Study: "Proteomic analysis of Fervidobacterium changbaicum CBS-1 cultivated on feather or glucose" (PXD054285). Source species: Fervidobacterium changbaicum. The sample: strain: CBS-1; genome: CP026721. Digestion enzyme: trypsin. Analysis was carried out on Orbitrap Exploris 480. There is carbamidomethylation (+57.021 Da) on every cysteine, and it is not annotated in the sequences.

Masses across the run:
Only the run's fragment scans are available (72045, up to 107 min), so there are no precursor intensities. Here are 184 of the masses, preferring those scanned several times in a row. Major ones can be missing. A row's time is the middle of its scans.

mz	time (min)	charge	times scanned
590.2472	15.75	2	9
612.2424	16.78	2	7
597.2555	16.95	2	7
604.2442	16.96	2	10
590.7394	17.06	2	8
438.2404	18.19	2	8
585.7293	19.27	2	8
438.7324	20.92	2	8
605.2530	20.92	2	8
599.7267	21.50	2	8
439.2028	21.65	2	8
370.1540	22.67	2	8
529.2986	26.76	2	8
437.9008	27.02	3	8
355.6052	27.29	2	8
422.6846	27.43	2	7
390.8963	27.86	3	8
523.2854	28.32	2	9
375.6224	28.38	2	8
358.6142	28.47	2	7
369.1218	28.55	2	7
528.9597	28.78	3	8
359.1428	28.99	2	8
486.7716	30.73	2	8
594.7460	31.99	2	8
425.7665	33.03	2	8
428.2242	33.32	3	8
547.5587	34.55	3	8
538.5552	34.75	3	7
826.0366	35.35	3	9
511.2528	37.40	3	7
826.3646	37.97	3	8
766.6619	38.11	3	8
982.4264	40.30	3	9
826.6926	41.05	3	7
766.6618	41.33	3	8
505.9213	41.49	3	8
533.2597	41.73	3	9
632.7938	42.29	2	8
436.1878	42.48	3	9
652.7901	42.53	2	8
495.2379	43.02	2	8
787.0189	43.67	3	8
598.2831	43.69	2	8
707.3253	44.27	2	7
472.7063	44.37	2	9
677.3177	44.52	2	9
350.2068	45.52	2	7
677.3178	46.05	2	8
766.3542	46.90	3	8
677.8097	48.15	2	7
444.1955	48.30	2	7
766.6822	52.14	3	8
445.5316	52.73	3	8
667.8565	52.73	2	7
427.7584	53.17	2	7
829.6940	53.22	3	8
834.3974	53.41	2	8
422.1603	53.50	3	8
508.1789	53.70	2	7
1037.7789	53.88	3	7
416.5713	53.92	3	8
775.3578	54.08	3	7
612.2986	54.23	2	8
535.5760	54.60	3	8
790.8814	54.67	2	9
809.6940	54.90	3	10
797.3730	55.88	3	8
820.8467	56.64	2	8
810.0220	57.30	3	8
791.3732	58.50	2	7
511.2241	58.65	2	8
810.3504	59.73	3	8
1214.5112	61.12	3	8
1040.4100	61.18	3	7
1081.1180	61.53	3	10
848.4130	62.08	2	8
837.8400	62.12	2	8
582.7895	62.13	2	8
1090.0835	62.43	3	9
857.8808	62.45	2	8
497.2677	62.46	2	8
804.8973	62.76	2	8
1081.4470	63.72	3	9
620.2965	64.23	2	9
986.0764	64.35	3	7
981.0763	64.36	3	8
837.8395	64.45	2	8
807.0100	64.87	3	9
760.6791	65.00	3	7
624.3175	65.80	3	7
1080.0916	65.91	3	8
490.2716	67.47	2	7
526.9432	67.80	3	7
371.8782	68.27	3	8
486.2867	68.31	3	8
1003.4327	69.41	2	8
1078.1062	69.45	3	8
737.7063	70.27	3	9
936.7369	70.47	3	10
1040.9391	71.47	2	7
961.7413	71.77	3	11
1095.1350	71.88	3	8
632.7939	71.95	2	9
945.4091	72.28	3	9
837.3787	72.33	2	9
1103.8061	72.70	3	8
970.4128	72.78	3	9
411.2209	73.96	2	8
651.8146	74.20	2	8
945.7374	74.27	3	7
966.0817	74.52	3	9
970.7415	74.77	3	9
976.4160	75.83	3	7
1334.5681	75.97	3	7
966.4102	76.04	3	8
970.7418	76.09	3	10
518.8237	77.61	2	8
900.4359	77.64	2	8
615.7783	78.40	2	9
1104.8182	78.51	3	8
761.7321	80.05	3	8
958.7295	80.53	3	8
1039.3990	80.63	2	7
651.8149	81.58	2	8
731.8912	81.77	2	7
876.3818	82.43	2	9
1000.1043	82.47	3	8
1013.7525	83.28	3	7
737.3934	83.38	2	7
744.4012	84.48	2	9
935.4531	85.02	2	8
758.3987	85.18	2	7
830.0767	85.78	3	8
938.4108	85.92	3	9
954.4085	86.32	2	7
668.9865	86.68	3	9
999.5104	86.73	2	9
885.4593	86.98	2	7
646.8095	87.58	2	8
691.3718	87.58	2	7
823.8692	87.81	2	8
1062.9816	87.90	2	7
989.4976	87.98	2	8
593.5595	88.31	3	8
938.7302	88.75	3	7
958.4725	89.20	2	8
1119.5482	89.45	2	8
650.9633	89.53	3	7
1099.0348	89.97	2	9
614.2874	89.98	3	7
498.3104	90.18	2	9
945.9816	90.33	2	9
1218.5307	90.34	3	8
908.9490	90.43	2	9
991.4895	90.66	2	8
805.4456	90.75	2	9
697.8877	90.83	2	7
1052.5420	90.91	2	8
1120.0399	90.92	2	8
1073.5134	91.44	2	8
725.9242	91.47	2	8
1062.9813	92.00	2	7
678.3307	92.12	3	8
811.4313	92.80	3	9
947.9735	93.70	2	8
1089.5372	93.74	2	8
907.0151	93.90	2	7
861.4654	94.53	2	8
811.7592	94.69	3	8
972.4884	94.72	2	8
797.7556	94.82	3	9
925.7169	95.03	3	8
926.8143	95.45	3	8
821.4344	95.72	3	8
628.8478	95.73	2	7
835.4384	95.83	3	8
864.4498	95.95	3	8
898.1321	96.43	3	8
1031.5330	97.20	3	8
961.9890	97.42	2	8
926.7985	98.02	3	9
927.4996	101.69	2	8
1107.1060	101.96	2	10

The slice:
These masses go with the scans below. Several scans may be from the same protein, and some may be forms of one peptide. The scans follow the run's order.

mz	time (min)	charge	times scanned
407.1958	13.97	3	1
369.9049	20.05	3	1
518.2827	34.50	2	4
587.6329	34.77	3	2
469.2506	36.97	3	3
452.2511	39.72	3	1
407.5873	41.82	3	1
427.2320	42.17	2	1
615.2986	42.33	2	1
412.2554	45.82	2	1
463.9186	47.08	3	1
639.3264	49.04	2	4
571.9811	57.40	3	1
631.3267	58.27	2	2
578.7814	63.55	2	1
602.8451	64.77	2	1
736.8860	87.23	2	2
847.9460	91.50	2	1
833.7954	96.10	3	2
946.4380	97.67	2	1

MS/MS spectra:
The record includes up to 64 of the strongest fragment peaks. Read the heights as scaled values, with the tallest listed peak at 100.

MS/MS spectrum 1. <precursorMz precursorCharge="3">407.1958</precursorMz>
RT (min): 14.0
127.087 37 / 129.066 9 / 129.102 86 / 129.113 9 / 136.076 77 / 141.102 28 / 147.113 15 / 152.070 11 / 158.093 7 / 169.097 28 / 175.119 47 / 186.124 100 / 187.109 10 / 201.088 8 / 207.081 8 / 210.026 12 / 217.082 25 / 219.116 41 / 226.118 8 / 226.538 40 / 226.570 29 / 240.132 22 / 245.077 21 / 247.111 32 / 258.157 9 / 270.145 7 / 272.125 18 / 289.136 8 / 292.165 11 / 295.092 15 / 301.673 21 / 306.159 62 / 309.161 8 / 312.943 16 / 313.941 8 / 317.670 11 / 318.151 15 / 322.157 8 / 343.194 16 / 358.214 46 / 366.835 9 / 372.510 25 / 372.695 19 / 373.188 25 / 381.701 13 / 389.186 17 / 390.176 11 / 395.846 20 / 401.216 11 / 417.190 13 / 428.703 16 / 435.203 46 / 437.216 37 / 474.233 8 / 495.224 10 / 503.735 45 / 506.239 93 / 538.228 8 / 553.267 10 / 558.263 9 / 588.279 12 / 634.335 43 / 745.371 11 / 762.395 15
Candidates, best first:
1. NVDEQKAEMR, probability 99%
From: Diguanylate cyclase (CBS1_03215, A0ABX5QQU9)
Marked peaks: 186.124 a2; 506.239 y4; 306.159 y2; 175.119 y1; 435.203 y3; 503.735 y8²⁺; 634.335 y5; 437.216 y7-H2O²⁺; 217.082 int. DE-CO; 373.188 y6-NH3²⁺; 245.077 int. DE; 372.695 y6-H2O²⁺; 762.395 y6; 417.190 y3-H2O; 381.701 y6²⁺; 745.371 y6-NH3; 317.670 y5²⁺; 495.224 y8-NH3²⁺; 553.267 y9²⁺; 129.113 imm. R; 289.136 y2-NH3; 309.161 y5-NH3²⁺; 201.088 int. AE; 158.093 y1-NH3

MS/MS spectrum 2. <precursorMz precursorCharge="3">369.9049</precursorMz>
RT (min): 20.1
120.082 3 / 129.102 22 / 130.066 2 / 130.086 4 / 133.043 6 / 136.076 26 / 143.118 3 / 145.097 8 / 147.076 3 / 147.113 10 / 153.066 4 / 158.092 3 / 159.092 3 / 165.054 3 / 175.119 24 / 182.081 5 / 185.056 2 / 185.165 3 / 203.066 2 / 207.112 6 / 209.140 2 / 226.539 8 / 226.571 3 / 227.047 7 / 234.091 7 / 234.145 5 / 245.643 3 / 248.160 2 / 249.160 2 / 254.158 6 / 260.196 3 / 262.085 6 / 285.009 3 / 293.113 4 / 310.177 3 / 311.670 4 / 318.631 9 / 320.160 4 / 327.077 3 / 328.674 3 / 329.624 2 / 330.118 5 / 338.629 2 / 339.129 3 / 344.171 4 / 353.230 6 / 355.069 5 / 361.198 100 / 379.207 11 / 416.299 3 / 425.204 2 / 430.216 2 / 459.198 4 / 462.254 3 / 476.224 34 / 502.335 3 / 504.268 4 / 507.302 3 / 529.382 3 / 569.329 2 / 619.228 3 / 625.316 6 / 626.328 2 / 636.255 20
Candidates, best first:
1. RPVPEIIRK, probability 55%
From: Diguanylate cyclase (CBS1_03215, A0ABX5QQU9), if the peptide is right
Marked peaks: 129.102 y1-H2O; 147.113 y1; 353.230 b3; 254.158 b2; 130.086 y1-NH3; 529.382 y4; 416.299 y3

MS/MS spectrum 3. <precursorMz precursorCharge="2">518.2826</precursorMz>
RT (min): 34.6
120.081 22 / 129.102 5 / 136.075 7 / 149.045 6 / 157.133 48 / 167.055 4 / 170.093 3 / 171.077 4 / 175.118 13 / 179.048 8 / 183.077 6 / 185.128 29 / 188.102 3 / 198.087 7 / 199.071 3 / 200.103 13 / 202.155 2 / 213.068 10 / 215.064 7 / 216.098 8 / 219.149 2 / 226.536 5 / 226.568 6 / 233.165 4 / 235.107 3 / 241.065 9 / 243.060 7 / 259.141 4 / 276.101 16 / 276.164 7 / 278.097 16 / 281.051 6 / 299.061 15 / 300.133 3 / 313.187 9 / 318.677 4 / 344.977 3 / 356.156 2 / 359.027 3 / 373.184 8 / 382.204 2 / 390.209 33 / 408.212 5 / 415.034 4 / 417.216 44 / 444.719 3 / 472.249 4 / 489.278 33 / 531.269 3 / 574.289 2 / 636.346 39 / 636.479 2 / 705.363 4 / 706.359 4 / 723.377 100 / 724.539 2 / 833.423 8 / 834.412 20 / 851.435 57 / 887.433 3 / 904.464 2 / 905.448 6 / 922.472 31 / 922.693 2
Candidates, best first:
1. LAQSFVNTR, probability 99%
From: Diguanylate cyclase (CBS1_03215, A0ABX5QQU9)
Marked peaks: 723.377 y6; 851.435 y7; 157.133 a2; 417.216 y7-H2O²⁺; 636.346 y5; 390.209 y3; 489.278 y4; 922.472 y8; 185.128 b2; 120.081 imm. F; 834.412 y7-NH3; 175.118 y1; 200.103 int. AQ; 313.187 b3; 833.423 y7-H2O; 216.098 int. QS; 373.184 y3-NH3; 198.087 int. QS-H2O; 276.164 y2; 905.448 y8-NH3; 472.249 y4-NH3; 705.363 y6-H2O; 318.677 y5²⁺; 259.141 y2-NH3; 188.102 int. QS-CO; 235.107 int. SF; 904.464 y8-H2O; 382.204 b4-H2O

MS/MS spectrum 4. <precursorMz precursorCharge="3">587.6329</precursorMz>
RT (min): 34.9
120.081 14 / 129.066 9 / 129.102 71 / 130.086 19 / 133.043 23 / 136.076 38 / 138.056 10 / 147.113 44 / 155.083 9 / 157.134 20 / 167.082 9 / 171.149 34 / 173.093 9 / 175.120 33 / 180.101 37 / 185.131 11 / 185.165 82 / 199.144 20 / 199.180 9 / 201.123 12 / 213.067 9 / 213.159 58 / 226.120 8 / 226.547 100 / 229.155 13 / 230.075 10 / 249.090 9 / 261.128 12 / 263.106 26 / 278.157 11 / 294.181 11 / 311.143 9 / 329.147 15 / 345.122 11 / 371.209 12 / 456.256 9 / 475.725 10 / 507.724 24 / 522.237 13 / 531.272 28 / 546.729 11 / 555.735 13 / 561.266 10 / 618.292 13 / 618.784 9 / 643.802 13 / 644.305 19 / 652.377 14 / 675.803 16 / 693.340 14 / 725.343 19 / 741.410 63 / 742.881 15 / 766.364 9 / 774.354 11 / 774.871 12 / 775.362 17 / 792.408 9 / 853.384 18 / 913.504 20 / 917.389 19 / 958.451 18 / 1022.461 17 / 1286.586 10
Candidates, best first:
1. IVVVDNVDEQKAEM[Oxidation]R, probability 99%
From: Diguanylate cyclase (CBS1_03215, A0ABX5QQU9)
Marked peaks: 185.165 a2; 213.159 b2; 175.120 y1; 644.305 y11-CH4SO²⁺+i; 725.343 y12²⁺; 1022.461 y8; 675.803 y11²⁺; 329.147 int. VDN; 693.340 y12-CH4SO²⁺; 618.292 y10²⁺; 643.802 y11-CH4SO²⁺; 522.237 y4; 774.871 y13²⁺; 561.266 y9²⁺; 766.364 y13-NH3²⁺

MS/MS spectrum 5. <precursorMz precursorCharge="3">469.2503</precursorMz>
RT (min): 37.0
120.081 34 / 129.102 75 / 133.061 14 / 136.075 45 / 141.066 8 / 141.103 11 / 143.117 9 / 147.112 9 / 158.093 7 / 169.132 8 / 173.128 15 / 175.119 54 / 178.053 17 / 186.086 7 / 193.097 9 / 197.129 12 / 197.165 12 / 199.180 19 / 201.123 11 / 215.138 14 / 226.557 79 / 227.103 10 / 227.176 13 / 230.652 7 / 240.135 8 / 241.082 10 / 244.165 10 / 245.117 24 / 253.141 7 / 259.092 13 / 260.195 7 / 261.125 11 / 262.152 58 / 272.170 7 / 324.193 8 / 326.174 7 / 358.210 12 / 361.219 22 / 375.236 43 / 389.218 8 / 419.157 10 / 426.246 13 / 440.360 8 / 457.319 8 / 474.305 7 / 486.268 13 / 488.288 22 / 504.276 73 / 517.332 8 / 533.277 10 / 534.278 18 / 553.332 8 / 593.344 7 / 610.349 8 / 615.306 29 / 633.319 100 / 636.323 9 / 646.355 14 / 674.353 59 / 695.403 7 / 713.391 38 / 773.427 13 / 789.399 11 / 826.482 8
Candidates, best first:
1. KM[Oxidation]IVEGVEEISR, probability 99%
From: Diguanylate cyclase (CBS1_03215, A0ABX5QQU9)
Marked peaks: 633.319 y5; 504.276 y4; 674.353 b6; 262.152 y2; 175.119 y1; 375.236 y3; 615.306 y5-H2O; 488.288 b4; 646.355 a6; 486.268 y4-H2O; 773.427 b7; 358.210 y3-NH3; 789.399 y7; 389.218 b3; 553.332 b5-CH4SO; 158.093 y1-NH3

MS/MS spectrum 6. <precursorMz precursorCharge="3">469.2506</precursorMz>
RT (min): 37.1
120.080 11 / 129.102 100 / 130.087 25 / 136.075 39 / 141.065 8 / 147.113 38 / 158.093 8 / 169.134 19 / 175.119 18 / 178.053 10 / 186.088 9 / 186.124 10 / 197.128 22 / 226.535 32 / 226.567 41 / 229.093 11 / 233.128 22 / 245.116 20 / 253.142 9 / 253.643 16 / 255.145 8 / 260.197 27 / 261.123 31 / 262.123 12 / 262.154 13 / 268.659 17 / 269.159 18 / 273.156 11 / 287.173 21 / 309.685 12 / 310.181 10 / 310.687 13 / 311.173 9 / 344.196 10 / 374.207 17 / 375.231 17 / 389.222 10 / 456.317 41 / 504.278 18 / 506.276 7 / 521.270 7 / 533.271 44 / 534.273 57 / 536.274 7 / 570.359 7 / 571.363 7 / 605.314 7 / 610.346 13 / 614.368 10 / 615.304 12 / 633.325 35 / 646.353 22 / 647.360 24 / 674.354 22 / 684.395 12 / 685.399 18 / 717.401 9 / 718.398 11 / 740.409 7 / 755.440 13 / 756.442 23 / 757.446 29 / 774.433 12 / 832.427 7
The same precursor as scan 5 and at about the same time. Shared peaks include that scan's b3, b6, y1, y2, y3, y4 and y5.
Candidates, best first:
1. KM[Oxidation]IVEGVEEISR, probability 90%
From: Diguanylate cyclase (CBS1_03215, A0ABX5QQU9)
Marked peaks: 633.325 y5; 674.354 b6; 175.119 y1; 504.278 y4; 375.231 y3; 262.154 y2; 615.304 y5-H2O; 389.222 b3; 158.093 y1-NH3

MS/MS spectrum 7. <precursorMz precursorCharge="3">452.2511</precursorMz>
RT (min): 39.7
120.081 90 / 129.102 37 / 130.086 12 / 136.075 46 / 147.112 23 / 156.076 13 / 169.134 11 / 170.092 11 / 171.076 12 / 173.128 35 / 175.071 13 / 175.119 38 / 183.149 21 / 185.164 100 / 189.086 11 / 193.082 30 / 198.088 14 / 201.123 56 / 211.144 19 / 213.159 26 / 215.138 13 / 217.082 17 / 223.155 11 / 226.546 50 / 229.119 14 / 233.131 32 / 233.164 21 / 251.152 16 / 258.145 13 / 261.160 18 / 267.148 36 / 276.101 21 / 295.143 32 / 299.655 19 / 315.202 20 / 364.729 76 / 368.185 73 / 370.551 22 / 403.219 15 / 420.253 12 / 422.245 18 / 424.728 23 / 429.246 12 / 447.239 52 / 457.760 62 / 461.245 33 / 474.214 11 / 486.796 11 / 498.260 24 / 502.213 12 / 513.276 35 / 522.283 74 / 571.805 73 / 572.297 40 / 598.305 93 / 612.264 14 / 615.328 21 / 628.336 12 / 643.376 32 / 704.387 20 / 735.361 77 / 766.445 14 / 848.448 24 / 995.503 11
Candidates, best first:
1. VLFFIHHNATR, probability 99%
From: Diguanylate cyclase (CBS1_03215, A0ABX5QQU9)
Marked peaks: 185.164 a2; 598.305 y5; 120.081 imm. F; 735.361 y6; 368.185 y6²⁺; 175.119 y1; 461.245 y4; 213.159 b2; 848.448 y7; 498.260 y8²⁺; 424.728 y7²⁺; 299.655 y5²⁺; 628.336 y10²⁺; 995.503 y8

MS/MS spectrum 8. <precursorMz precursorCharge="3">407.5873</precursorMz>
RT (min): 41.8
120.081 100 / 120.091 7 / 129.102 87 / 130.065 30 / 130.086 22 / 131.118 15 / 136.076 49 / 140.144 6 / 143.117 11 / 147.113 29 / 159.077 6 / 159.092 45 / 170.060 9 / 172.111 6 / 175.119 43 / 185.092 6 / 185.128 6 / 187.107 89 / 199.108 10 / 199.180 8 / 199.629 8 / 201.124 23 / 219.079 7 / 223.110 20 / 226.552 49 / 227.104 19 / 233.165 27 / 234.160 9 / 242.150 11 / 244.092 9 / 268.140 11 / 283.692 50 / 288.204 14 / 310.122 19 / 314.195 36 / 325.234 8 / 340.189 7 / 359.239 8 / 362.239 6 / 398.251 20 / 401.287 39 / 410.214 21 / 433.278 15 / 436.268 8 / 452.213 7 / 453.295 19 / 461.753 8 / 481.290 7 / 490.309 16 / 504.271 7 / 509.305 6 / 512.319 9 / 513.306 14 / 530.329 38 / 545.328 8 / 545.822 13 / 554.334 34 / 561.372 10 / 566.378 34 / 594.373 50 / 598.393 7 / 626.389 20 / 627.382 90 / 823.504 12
Candidates, best first:
1. LQRPVPEIIR, probability 99%
From: Diguanylate cyclase (CBS1_03215, A0ABX5QQU9)
Marked peaks: 627.382 y5; 594.373 b5; 175.119 y1; 401.287 y3; 530.329 y4; 314.195 y5²⁺; 554.334 y9²⁺; 566.378 a5; 398.251 b3; 490.309 y8²⁺; 288.204 y2; 513.306 y4-NH3; 545.822 y9-NH3²⁺; 823.504 y7; 242.150 b2; 512.319 y4-H2O; 545.328 y9-H2O²⁺; 199.629 b3²⁺; 481.290 int. QRPV; 340.189 int. PEI

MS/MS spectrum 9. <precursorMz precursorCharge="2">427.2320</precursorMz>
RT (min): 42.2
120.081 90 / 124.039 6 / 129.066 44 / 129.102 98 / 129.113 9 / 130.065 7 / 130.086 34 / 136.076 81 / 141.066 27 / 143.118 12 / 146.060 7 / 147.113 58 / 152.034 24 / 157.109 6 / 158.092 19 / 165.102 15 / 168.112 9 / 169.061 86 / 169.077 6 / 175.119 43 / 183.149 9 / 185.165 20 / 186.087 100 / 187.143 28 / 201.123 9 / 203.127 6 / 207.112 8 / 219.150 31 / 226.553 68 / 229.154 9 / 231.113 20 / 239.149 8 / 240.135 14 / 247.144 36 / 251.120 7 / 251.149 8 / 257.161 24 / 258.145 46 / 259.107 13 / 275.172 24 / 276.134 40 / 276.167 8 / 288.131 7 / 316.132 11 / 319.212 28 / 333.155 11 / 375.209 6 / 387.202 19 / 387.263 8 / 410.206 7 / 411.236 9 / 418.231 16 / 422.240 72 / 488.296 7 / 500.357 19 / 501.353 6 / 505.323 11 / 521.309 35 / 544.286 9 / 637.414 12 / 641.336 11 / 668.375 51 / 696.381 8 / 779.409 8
Candidates, best first:
1. GQFVFQK, probability 99%
From: Diguanylate cyclase (CBS1_03215, A0ABX5QQU9)
Marked peaks: 186.087 b2; 129.102 y1-H2O; 120.081 imm. F; 169.061 b2-NH3; 422.240 y3; 147.113 y1; 668.375 y5; 258.145 y2-NH3; 276.134 int. QF; 247.144 int. FV; 521.309 y4; 130.086 y1-NH3; 219.150 int. FV-CO; 275.172 y2; 257.161 y2-H2O; 158.092 a2; 418.231 precursor-H2O²⁺; 316.132 b3-NH3; 333.155 b3; 779.409 y6-NH3

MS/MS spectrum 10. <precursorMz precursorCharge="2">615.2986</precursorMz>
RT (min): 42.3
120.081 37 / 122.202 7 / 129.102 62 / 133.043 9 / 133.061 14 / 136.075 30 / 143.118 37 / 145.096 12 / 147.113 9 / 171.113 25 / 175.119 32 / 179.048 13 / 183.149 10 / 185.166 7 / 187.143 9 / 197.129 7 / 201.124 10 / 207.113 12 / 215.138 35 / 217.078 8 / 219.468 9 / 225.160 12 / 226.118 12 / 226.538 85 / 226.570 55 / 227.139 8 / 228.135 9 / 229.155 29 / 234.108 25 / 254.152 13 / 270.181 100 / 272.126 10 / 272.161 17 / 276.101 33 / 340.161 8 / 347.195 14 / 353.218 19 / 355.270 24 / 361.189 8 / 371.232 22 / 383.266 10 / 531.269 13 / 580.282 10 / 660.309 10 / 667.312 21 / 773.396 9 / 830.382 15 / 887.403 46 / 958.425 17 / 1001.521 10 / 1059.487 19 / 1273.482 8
Candidates, best first:
1. GITAGYSGSFNR, probability 99%
From: Diguanylate cyclase (CBS1_03215, A0ABX5QQU9)
Marked peaks: 887.403 y8; 143.118 a2; 120.081 imm. F; 175.119 y1; 136.075 imm. Y; 171.113 b2; 667.312 y6; 1059.487 y10; 272.161 b3; 830.382 y7; 254.152 b3-H2O; 580.282 y5

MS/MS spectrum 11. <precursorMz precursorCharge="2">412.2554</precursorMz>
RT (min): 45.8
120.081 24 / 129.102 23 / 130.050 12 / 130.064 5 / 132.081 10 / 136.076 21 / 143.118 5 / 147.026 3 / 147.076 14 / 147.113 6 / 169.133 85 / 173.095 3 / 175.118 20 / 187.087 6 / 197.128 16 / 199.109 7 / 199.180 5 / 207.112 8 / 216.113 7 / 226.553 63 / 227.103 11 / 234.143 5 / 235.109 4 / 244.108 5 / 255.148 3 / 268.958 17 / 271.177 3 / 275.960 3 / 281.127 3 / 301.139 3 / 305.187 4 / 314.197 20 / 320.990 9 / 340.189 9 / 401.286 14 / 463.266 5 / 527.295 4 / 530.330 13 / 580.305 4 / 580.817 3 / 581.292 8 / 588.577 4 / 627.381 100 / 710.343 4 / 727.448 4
Compared with scan 8, this peptide measures about 397.24 Da lighter. Shared peaks include scan 8's y1, y3, y4, y5 and y5²⁺. Moved by the same mass: that scan's b5 to 197.128 (b2 here).
Candidates, best first:
1. PVPEIIR, probability 90%
From: Diguanylate cyclase (CBS1_03215, A0ABX5QQU9)
Marked peaks: 627.381 y5; 169.133 a2; 314.197 y5²⁺; 175.118 y1; 197.128 b2; 401.286 y3; 530.330 y4; 227.103 int. PE; 340.189 int. PEI; 199.109 int. PE-CO; 305.187 y5-H2O²⁺; 271.177 y2-NH3

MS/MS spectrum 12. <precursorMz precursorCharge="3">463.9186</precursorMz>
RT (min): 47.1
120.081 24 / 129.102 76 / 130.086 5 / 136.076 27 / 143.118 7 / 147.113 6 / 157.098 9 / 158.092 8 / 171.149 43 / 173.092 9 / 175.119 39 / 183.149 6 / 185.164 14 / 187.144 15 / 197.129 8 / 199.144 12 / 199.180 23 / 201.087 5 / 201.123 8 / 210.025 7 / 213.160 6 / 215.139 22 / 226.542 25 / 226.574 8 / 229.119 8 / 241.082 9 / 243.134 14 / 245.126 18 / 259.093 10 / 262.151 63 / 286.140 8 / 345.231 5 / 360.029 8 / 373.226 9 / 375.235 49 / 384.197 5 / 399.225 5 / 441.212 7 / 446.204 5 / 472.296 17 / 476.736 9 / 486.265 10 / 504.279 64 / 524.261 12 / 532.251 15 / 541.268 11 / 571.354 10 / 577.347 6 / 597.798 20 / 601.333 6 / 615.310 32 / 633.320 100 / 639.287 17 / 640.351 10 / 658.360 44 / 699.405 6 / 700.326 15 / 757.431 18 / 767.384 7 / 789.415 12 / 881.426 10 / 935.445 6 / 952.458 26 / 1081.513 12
Against scan 5, the neutral mass is about 16.00 Da lighter. Shared peaks include scan 5's y1, y2, y3, y4, y5 and y7. Moved by the same mass: that scan's b3 to 373.226, b4 to 472.296, b6 to 658.360, b7 to 757.431.
Candidates, best first:
1. KMIVEGVEEISR, probability 99%
From: Diguanylate cyclase (CBS1_03215, A0ABX5QQU9)
Marked peaks: 633.320 y5; 129.102 int. GV-CO; 504.279 y4; 262.151 y2; 375.235 y3; 658.360 b6; 175.119 y1; 615.310 y5-H2O; 215.139 int. EI-CO; 757.431 b7; 245.126 y2-NH3; 472.296 b4; 185.164 int. IV-CO; 243.134 int. EI; 789.415 y7; 640.351 b6-H2O; 259.093 int. EE; 486.265 y4-H2O; 373.226 b3; 241.082 int. EE-H2O; 157.098 int. GV; 286.140 int. VEG; 158.092 y1-NH3; 229.119 int. VE; 201.123 int. IS; 601.333 b5; 213.160 int. IV; 399.225 int. IVEG; 345.231 a3
Probably mixed in: VVLEANKDYWR/3 at m/z 464.91, with 199.144 b2; 524.261 y3; 639.287 y4; 767.384 y5; 881.426 y6; 952.458 y7; 1081.513 y8

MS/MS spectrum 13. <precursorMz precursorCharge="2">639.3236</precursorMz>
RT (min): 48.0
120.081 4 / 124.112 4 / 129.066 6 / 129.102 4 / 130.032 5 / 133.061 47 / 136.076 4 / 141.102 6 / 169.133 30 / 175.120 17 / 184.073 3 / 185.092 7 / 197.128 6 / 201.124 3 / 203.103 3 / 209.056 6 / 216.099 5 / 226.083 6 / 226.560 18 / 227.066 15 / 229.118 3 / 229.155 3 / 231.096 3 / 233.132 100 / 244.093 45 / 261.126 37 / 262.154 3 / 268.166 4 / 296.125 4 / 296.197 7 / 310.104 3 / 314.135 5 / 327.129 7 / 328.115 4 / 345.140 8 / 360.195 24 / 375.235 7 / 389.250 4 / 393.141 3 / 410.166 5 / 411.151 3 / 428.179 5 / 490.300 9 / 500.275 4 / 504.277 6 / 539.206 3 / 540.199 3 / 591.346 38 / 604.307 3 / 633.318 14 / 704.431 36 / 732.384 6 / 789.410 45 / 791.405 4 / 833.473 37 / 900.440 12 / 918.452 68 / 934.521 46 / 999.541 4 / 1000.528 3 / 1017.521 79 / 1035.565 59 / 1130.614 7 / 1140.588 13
Against scan 5, the neutral mass is about 128.10 Da lighter. Shared peaks include that scan's y1, y2, y3, y4, y5 and y7. Moved by the same mass: scan 5's b3 to 261.126 (b2 here), b4 to 360.195 (b3 here).
Candidates, best first:
1. M[Oxidation]IVEGVEEISR, probability 99%
From: Diguanylate cyclase (CBS1_03215, A0ABX5QQU9)
Marked peaks: 233.132 a2; 1017.521 y9; 918.452 y8; 789.410 y7; 261.126 b2; 360.195 b3; 175.120 y1; 633.318 y5; 900.440 y8-H2O; 296.197 b3-CH4SO; 1130.614 y10; 375.235 y3; 197.128 b2-CH4SO; 504.277 y4; 732.384 y6; 201.124 int. IS; 229.118 int. VE; 262.154 y2
Probably mixed in: DQTTEITTTLR/2 at m/z 639.83, with 244.093 b2; 345.140 b3; 389.250 y3; 490.300 y4; 591.346 y5; 704.431 y6; 833.473 y7; 934.521 y8; 1035.565 y9

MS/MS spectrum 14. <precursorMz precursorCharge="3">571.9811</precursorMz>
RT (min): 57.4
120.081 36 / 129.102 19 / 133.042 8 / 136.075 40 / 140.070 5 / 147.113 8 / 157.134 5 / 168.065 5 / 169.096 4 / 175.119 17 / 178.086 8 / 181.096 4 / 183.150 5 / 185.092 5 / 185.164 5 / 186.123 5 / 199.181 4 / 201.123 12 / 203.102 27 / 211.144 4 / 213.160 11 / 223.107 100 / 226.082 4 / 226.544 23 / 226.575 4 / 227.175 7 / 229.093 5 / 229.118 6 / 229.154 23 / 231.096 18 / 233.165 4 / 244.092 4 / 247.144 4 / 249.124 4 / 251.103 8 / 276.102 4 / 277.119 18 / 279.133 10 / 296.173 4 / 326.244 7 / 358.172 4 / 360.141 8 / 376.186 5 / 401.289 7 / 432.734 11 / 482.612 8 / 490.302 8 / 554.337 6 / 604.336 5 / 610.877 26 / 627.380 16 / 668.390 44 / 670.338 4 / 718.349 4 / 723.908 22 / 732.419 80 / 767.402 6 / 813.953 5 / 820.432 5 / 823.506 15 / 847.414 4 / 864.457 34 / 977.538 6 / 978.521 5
Against scan 8, this peptide measures about 493.18 Da heavier. Shared peaks include scan 8's y1, y3, y5, y7, y8²⁺ and y9²⁺.
Candidates, best first:
1. SYQDLQRPVPEIIR, probability 99%
From: Diguanylate cyclase (CBS1_03215, A0ABX5QQU9)
Marked peaks: 223.107 a2; 732.419 y12²⁺; 668.390 y11²⁺; 136.075 imm. Y; 610.877 y10²⁺; 723.908 y12-NH3²⁺; 175.119 y1; 627.380 y5; 823.506 y7; 201.123 int. DL-CO; 490.302 y8²⁺; 251.103 b2; 401.289 y3; 227.175 int. II; 229.118 int. DL; 554.337 y9²⁺; 813.953 y13²⁺; 244.092 int. QD; 199.181 int. II-CO

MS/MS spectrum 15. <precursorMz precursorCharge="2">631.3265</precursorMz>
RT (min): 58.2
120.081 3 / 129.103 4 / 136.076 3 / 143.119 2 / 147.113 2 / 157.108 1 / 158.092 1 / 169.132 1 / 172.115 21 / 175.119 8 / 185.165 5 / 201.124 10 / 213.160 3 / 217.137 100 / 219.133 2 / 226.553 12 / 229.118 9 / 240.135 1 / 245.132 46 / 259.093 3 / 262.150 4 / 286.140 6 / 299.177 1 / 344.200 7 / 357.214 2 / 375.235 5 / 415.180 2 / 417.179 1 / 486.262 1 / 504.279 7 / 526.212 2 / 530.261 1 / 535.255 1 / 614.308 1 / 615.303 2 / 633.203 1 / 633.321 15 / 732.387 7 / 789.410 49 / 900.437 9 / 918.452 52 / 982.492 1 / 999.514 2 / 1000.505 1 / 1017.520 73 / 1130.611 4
Against scan 13, the neutral mass is about 15.99 Da lighter. Recurring here: scan 13's y3, y4, y5, y6, y7, y8, y9 and y10. Moved by the same mass: scan 13's b2 to 245.132, b3 to 344.200.
Candidates, best first:
1. MIVEGVEEISR, probability 99%
From: Diguanylate cyclase (CBS1_03215, A0ABX5QQU9)
Marked peaks: 217.137 a2; 1017.520 y9; 918.452 y8; 789.410 y7; 245.132 b2; 633.321 y5; 201.124 int. IS; 229.118 int. VE; 900.437 y8-H2O; 175.119 y1; 344.200 b3; 732.387 y6; 504.279 y4; 286.140 int. VEG; 375.235 y3; 185.165 int. IV-CO; 1130.611 y10; 262.150 y2; 213.160 int. IV; 259.093 int. EE; 415.180 int. EGVE; 999.514 y9-H2O; 982.492 b9-H2O; 1000.505 b9; 486.262 y4-H2O; 158.092 y1-NH3; 530.261 b5; 157.108 y1-H2O

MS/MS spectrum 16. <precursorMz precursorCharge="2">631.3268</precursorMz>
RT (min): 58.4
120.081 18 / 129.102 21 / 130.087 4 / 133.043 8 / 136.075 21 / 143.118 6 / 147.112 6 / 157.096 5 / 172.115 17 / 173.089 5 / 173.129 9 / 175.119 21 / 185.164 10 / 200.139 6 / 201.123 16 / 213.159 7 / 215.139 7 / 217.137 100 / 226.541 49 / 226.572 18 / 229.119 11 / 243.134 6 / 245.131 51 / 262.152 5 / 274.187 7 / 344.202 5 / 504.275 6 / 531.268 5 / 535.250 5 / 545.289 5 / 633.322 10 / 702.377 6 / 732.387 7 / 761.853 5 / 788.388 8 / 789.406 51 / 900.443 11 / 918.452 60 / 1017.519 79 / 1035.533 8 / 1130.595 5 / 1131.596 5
Same precursor as scan 15 and at about the same time. Recurring here: that scan's y2, y4, y5, y6, y7, y8, y9 and y10.
Candidates, best first:
1. MIVEGVEEISR, probability 99%
From: Diguanylate cyclase (CBS1_03215, A0ABX5QQU9)
Marked peaks: 217.137 a2; 1017.519 y9; 918.452 y8; 245.131 b2; 789.406 y7; 129.102 int. GV-CO; 175.119 y1; 201.123 int. IS; 900.443 y8-H2O; 229.119 int. VE; 633.322 y5; 185.164 int. IV-CO; 173.129 int. IS-CO; 213.159 int. IV; 215.139 int. EI-CO; 732.387 y6; 504.275 y4; 243.134 int. EI; 157.096 int. GV; 1131.596 y10+i; 344.202 b3; 1130.595 y10; 262.152 y2

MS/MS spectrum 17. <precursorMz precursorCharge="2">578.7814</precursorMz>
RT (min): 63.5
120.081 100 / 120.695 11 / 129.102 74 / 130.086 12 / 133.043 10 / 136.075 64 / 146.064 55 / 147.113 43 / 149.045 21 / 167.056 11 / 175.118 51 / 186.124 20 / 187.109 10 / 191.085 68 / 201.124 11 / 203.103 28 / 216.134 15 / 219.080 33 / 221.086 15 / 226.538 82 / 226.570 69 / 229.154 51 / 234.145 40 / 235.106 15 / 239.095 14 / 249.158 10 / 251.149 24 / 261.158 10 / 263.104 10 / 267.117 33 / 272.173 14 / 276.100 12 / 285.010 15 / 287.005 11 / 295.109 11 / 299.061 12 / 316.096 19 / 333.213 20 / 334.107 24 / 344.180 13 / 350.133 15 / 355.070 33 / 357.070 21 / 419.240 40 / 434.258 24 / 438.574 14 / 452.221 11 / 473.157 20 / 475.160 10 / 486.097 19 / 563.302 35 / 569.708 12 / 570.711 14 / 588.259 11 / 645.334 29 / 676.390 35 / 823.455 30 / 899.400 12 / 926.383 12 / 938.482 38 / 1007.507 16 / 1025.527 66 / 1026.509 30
Candidates, best first:
1. MSDFLETVSK, probability 99%
From: Diguanylate cyclase (CBS1_03215, A0ABX5QQU9)
Marked peaks: 120.081 imm. F; 129.102 y1-H2O; 191.085 a2; 147.113 y1; 234.145 y2; 938.482 y8; 563.302 y5; 676.390 y6; 219.080 b2; 823.455 y7; 334.107 b3; 434.258 y4; 333.213 y3; 316.096 b3-H2O; 1007.507 y9-H2O; 350.133 int. SDF; 216.134 y2-H2O; 344.180 int. LET; 130.086 y1-NH3

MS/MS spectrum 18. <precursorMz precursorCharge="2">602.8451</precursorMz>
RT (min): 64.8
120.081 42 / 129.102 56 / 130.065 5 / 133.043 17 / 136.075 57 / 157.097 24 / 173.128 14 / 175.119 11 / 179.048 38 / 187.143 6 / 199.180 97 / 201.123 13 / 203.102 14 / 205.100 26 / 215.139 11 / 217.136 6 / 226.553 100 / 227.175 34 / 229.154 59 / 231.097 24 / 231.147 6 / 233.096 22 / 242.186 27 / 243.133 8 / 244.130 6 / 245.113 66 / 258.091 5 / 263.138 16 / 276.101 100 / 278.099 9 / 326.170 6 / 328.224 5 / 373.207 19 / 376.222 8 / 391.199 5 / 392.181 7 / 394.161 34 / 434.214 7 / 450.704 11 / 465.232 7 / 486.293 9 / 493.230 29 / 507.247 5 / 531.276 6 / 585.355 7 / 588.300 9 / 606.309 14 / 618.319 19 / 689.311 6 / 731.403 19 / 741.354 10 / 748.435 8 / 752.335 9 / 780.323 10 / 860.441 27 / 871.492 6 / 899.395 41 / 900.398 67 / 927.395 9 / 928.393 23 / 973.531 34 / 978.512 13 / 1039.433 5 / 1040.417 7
Candidates, best first:
1. IITEYVLKPE, probability 90%
2. LITEYVLKPE, probability 10%
Leucine and isoleucine cannot be told apart here.
From: Diguanylate cyclase (CBS1_03215, A0ABX5QQU9)
Marked peaks under the best match: 199.180 a2; 245.113 y2; 136.075 imm. Y; 394.161 int. TEY; 227.175 b2; 493.230 int. TEYV; 860.441 y7-NH3; 373.207 y3; 731.403 y6-NH3; 978.512 y8; 486.293 y4; 376.222 int. YVL; 748.435 y6; 585.355 y5; 392.181 int. EYV; 507.247 int. ITEY; 328.224 b3

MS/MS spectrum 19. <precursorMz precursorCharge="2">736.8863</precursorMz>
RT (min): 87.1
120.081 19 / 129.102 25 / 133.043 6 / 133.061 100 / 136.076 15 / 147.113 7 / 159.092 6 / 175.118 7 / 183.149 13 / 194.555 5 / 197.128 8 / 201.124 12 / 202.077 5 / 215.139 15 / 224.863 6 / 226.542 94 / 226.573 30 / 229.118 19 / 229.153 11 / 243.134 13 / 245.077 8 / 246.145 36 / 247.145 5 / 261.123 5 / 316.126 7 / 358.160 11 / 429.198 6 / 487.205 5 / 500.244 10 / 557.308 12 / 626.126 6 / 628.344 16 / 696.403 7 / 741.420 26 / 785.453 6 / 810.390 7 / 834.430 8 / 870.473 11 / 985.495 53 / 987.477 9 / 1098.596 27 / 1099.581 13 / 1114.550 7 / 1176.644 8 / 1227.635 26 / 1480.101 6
Candidates, best first:
1. KIWEAIEDIELN, probability 99%
From: Diguanylate cyclase (CBS1_03215, A0ABX5QQU9)
Marked peaks: 133.061 y1; 985.495 b8; 246.145 y2; 1098.596 b9; 741.420 b6; 1227.635 b10; 229.118 y2-NH3; 628.344 b5; 215.139 int. IE-CO; 243.134 int. IE; 557.308 b4; 870.473 b7; 358.160 y3-NH3; 245.077 int. ED; 159.092 imm. W; 429.198 int. AIED; 487.205 int. EDIE

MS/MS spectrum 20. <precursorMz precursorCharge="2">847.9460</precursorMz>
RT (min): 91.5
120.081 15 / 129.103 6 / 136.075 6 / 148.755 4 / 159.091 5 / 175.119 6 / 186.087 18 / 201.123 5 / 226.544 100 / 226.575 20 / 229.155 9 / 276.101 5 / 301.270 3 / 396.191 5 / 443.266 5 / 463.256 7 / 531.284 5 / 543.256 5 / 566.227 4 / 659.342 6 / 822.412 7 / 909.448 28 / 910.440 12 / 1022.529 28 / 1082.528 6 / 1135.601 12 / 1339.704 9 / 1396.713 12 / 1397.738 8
Candidates, best first:
1. ANLGGFLLSYQDLQR, probability 99%
From: Diguanylate cyclase (CBS1_03215, A0ABX5QQU9)
Marked peaks: 1022.529 y8; 909.448 y7; 186.087 b2; 120.081 imm. F; 1396.713 y12; 1135.601 y9; 1339.704 y11; 822.412 y6; 136.075 imm. Y; 175.119 y1; 659.342 y5; 531.284 y4; 543.256 b6-NH3; 201.123 int. LS; 396.191 b5-NH3

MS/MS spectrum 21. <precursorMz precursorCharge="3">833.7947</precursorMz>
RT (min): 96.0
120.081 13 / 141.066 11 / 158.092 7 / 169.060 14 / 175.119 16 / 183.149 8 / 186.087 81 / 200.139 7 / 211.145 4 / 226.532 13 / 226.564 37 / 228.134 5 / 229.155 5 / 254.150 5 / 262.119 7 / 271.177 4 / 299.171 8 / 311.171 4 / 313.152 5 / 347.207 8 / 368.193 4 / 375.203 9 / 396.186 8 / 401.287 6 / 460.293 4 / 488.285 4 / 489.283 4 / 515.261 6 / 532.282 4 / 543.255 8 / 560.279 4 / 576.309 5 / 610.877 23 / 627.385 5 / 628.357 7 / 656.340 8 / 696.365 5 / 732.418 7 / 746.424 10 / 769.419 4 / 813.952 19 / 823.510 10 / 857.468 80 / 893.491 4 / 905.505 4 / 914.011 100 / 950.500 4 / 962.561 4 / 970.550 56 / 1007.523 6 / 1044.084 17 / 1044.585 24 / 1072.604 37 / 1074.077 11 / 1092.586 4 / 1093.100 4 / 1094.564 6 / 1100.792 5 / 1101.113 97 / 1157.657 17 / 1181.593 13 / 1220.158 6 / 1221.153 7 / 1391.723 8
Against scan 14, the neutral mass is about 785.44 Da heavier. Recurring here: that scan's y1, y3, y5, y7, y10²⁺, y12²⁺ and y13²⁺.
Candidates, best first:
1. ANLGGFLLSYQDLQRPVPEIIR, probability 99%
From: Diguanylate cyclase (CBS1_03215, A0ABX5QQU9)
Marked peaks: 914.011 y15²⁺; 1101.113 y19²⁺; 186.087 b2; 857.468 y14²⁺; 970.550 y16²⁺; 1072.604 y18²⁺; 1044.585 y17²⁺+i; 610.877 y10²⁺; 813.952 y13²⁺; 1044.084 y17²⁺; 1157.657 y20²⁺; 175.119 y1; 169.060 b2-NH3; 120.081 imm. F; 823.510 y7; 375.203 int. LGGF; 396.186 b5-NH3; 299.171 b3; 656.340 b7-NH3; 543.255 b6-NH3; 732.418 y12²⁺; 200.139 int. NL-CO; 262.119 int. GGF; 158.092 a2; 401.287 y3; 228.134 int. NL; 627.385 y5; 271.177 a3; 560.279 b6; 769.419 b8-NH3; 905.505 y15-NH3²⁺; 1092.586 y19-NH3²⁺

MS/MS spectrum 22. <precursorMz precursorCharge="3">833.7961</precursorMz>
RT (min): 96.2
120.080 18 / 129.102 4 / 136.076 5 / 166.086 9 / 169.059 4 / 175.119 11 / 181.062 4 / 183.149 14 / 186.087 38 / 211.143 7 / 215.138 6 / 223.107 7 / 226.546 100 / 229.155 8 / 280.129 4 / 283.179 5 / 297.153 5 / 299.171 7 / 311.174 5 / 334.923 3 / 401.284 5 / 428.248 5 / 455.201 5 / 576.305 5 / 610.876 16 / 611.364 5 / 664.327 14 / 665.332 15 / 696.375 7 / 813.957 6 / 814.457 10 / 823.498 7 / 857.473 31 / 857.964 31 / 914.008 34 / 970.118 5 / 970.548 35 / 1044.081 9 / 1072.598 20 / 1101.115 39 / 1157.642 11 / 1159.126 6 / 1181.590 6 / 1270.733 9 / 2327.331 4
The same precursor as scan 21 and at about the same time. The peaks in common include that scan's y13²⁺, y14²⁺, y15²⁺, y16²⁺, y17²⁺, y18²⁺, y19²⁺ and y20²⁺.
Candidates, best first:
1. ANLGGFLLSYQDLQRPVPEIIR, probability 99%
From: Diguanylate cyclase (CBS1_03215, A0ABX5QQU9)
Marked peaks: 1101.115 y19²⁺; 186.087 b2; 970.548 y16²⁺; 914.008 y15²⁺; 857.473 y14²⁺; 1072.598 y18²⁺; 120.080 imm. F; 610.876 y10²⁺; 175.119 y1; 1157.642 y20²⁺; 814.457 y13²⁺+i; 1044.081 y17²⁺; 299.171 b3; 823.498 y7; 813.957 y13²⁺; 136.076 imm. Y; 401.284 y3; 169.059 b2-NH3

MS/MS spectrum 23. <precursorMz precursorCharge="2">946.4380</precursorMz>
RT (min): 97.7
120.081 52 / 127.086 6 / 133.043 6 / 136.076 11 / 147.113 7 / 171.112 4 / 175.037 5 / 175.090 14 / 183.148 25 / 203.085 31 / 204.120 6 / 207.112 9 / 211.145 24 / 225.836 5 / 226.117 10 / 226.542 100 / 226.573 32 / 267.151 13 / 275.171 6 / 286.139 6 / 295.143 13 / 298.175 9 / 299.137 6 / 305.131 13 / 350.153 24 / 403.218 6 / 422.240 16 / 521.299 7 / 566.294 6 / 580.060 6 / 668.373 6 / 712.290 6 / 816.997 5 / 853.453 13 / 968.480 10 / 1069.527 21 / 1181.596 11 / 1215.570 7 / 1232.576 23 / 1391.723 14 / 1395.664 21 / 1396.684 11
Compared with scan 9, the neutral mass is about 1038.41 Da heavier. The peaks in common include that scan's y1, y2, y3, y4 and y5.
Candidates, best first:
1. AMFFYYTDGQFVFQK, probability 99%
From: Diguanylate cyclase (CBS1_03215, A0ABX5QQU9)
Marked peaks: 120.081 imm. F; 203.085 b2; 350.153 b3; 1232.576 y10; 1069.527 y9; 1395.664 y11; 422.240 y3; 175.090 a2; 267.151 int. FF-CO; 853.453 y7; 295.143 int. FF; 136.076 imm. Y; 968.480 y8; 1215.570 y10-NH3; 521.299 y4; 147.113 y1; 275.171 y2; 668.373 y5

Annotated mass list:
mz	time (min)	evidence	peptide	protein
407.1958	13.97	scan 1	NVDEQKAEMR	Diguanylate cyclase (A0ABX5QQU9)
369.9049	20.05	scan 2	RPVPEIIRK (uncertain)	Diguanylate cyclase (A0ABX5QQU9), if the peptide is right
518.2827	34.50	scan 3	LAQSFVNTR	Diguanylate cyclase (A0ABX5QQU9)
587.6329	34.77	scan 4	IVVVDNVDEQKAEM[Oxidation]R	Diguanylate cyclase (A0ABX5QQU9)
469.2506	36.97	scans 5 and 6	KM[Oxidation]IVEGVEEISR	Diguanylate cyclase (A0ABX5QQU9)
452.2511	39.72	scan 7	VLFFIHHNATR	Diguanylate cyclase (A0ABX5QQU9)
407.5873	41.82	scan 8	LQRPVPEIIR	Diguanylate cyclase (A0ABX5QQU9)
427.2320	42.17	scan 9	GQFVFQK	Diguanylate cyclase (A0ABX5QQU9)
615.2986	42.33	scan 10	GITAGYSGSFNR	Diguanylate cyclase (A0ABX5QQU9)
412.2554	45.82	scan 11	PVPEIIR	Diguanylate cyclase (A0ABX5QQU9)
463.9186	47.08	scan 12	KMIVEGVEEISR	Diguanylate cyclase (A0ABX5QQU9)
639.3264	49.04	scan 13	M[Oxidation]IVEGVEEISR	Diguanylate cyclase (A0ABX5QQU9)
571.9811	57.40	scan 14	SYQDLQRPVPEIIR	Diguanylate cyclase (A0ABX5QQU9)
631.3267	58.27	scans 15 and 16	MIVEGVEEISR	Diguanylate cyclase (A0ABX5QQU9)
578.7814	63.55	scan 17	MSDFLETVSK	Diguanylate cyclase (A0ABX5QQU9)
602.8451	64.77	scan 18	IITEYVLKPE	Diguanylate cyclase (A0ABX5QQU9)
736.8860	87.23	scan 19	KIWEAIEDIELN	Diguanylate cyclase (A0ABX5QQU9)
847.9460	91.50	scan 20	ANLGGFLLSYQDLQR	Diguanylate cyclase (A0ABX5QQU9)
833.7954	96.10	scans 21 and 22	ANLGGFLLSYQDLQRPVPEIIR	Diguanylate cyclase (A0ABX5QQU9)
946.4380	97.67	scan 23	AMFFYYTDGQFVFQK	Diguanylate cyclase (A0ABX5QQU9)

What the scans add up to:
- Scans 1, 3, 4, 5, 6, 7, 8, 9, 10, 11, 12, 13, 14, 15, 16, 17, 18, 19, 20, 21, 22 and 23: 17 peptides of Diguanylate cyclase (CBS1_03215, A0ABX5QQU9). These scans cover residues 373-451, 464-490 and 502-523 of its 774 residues. Scan 2 may belong here too.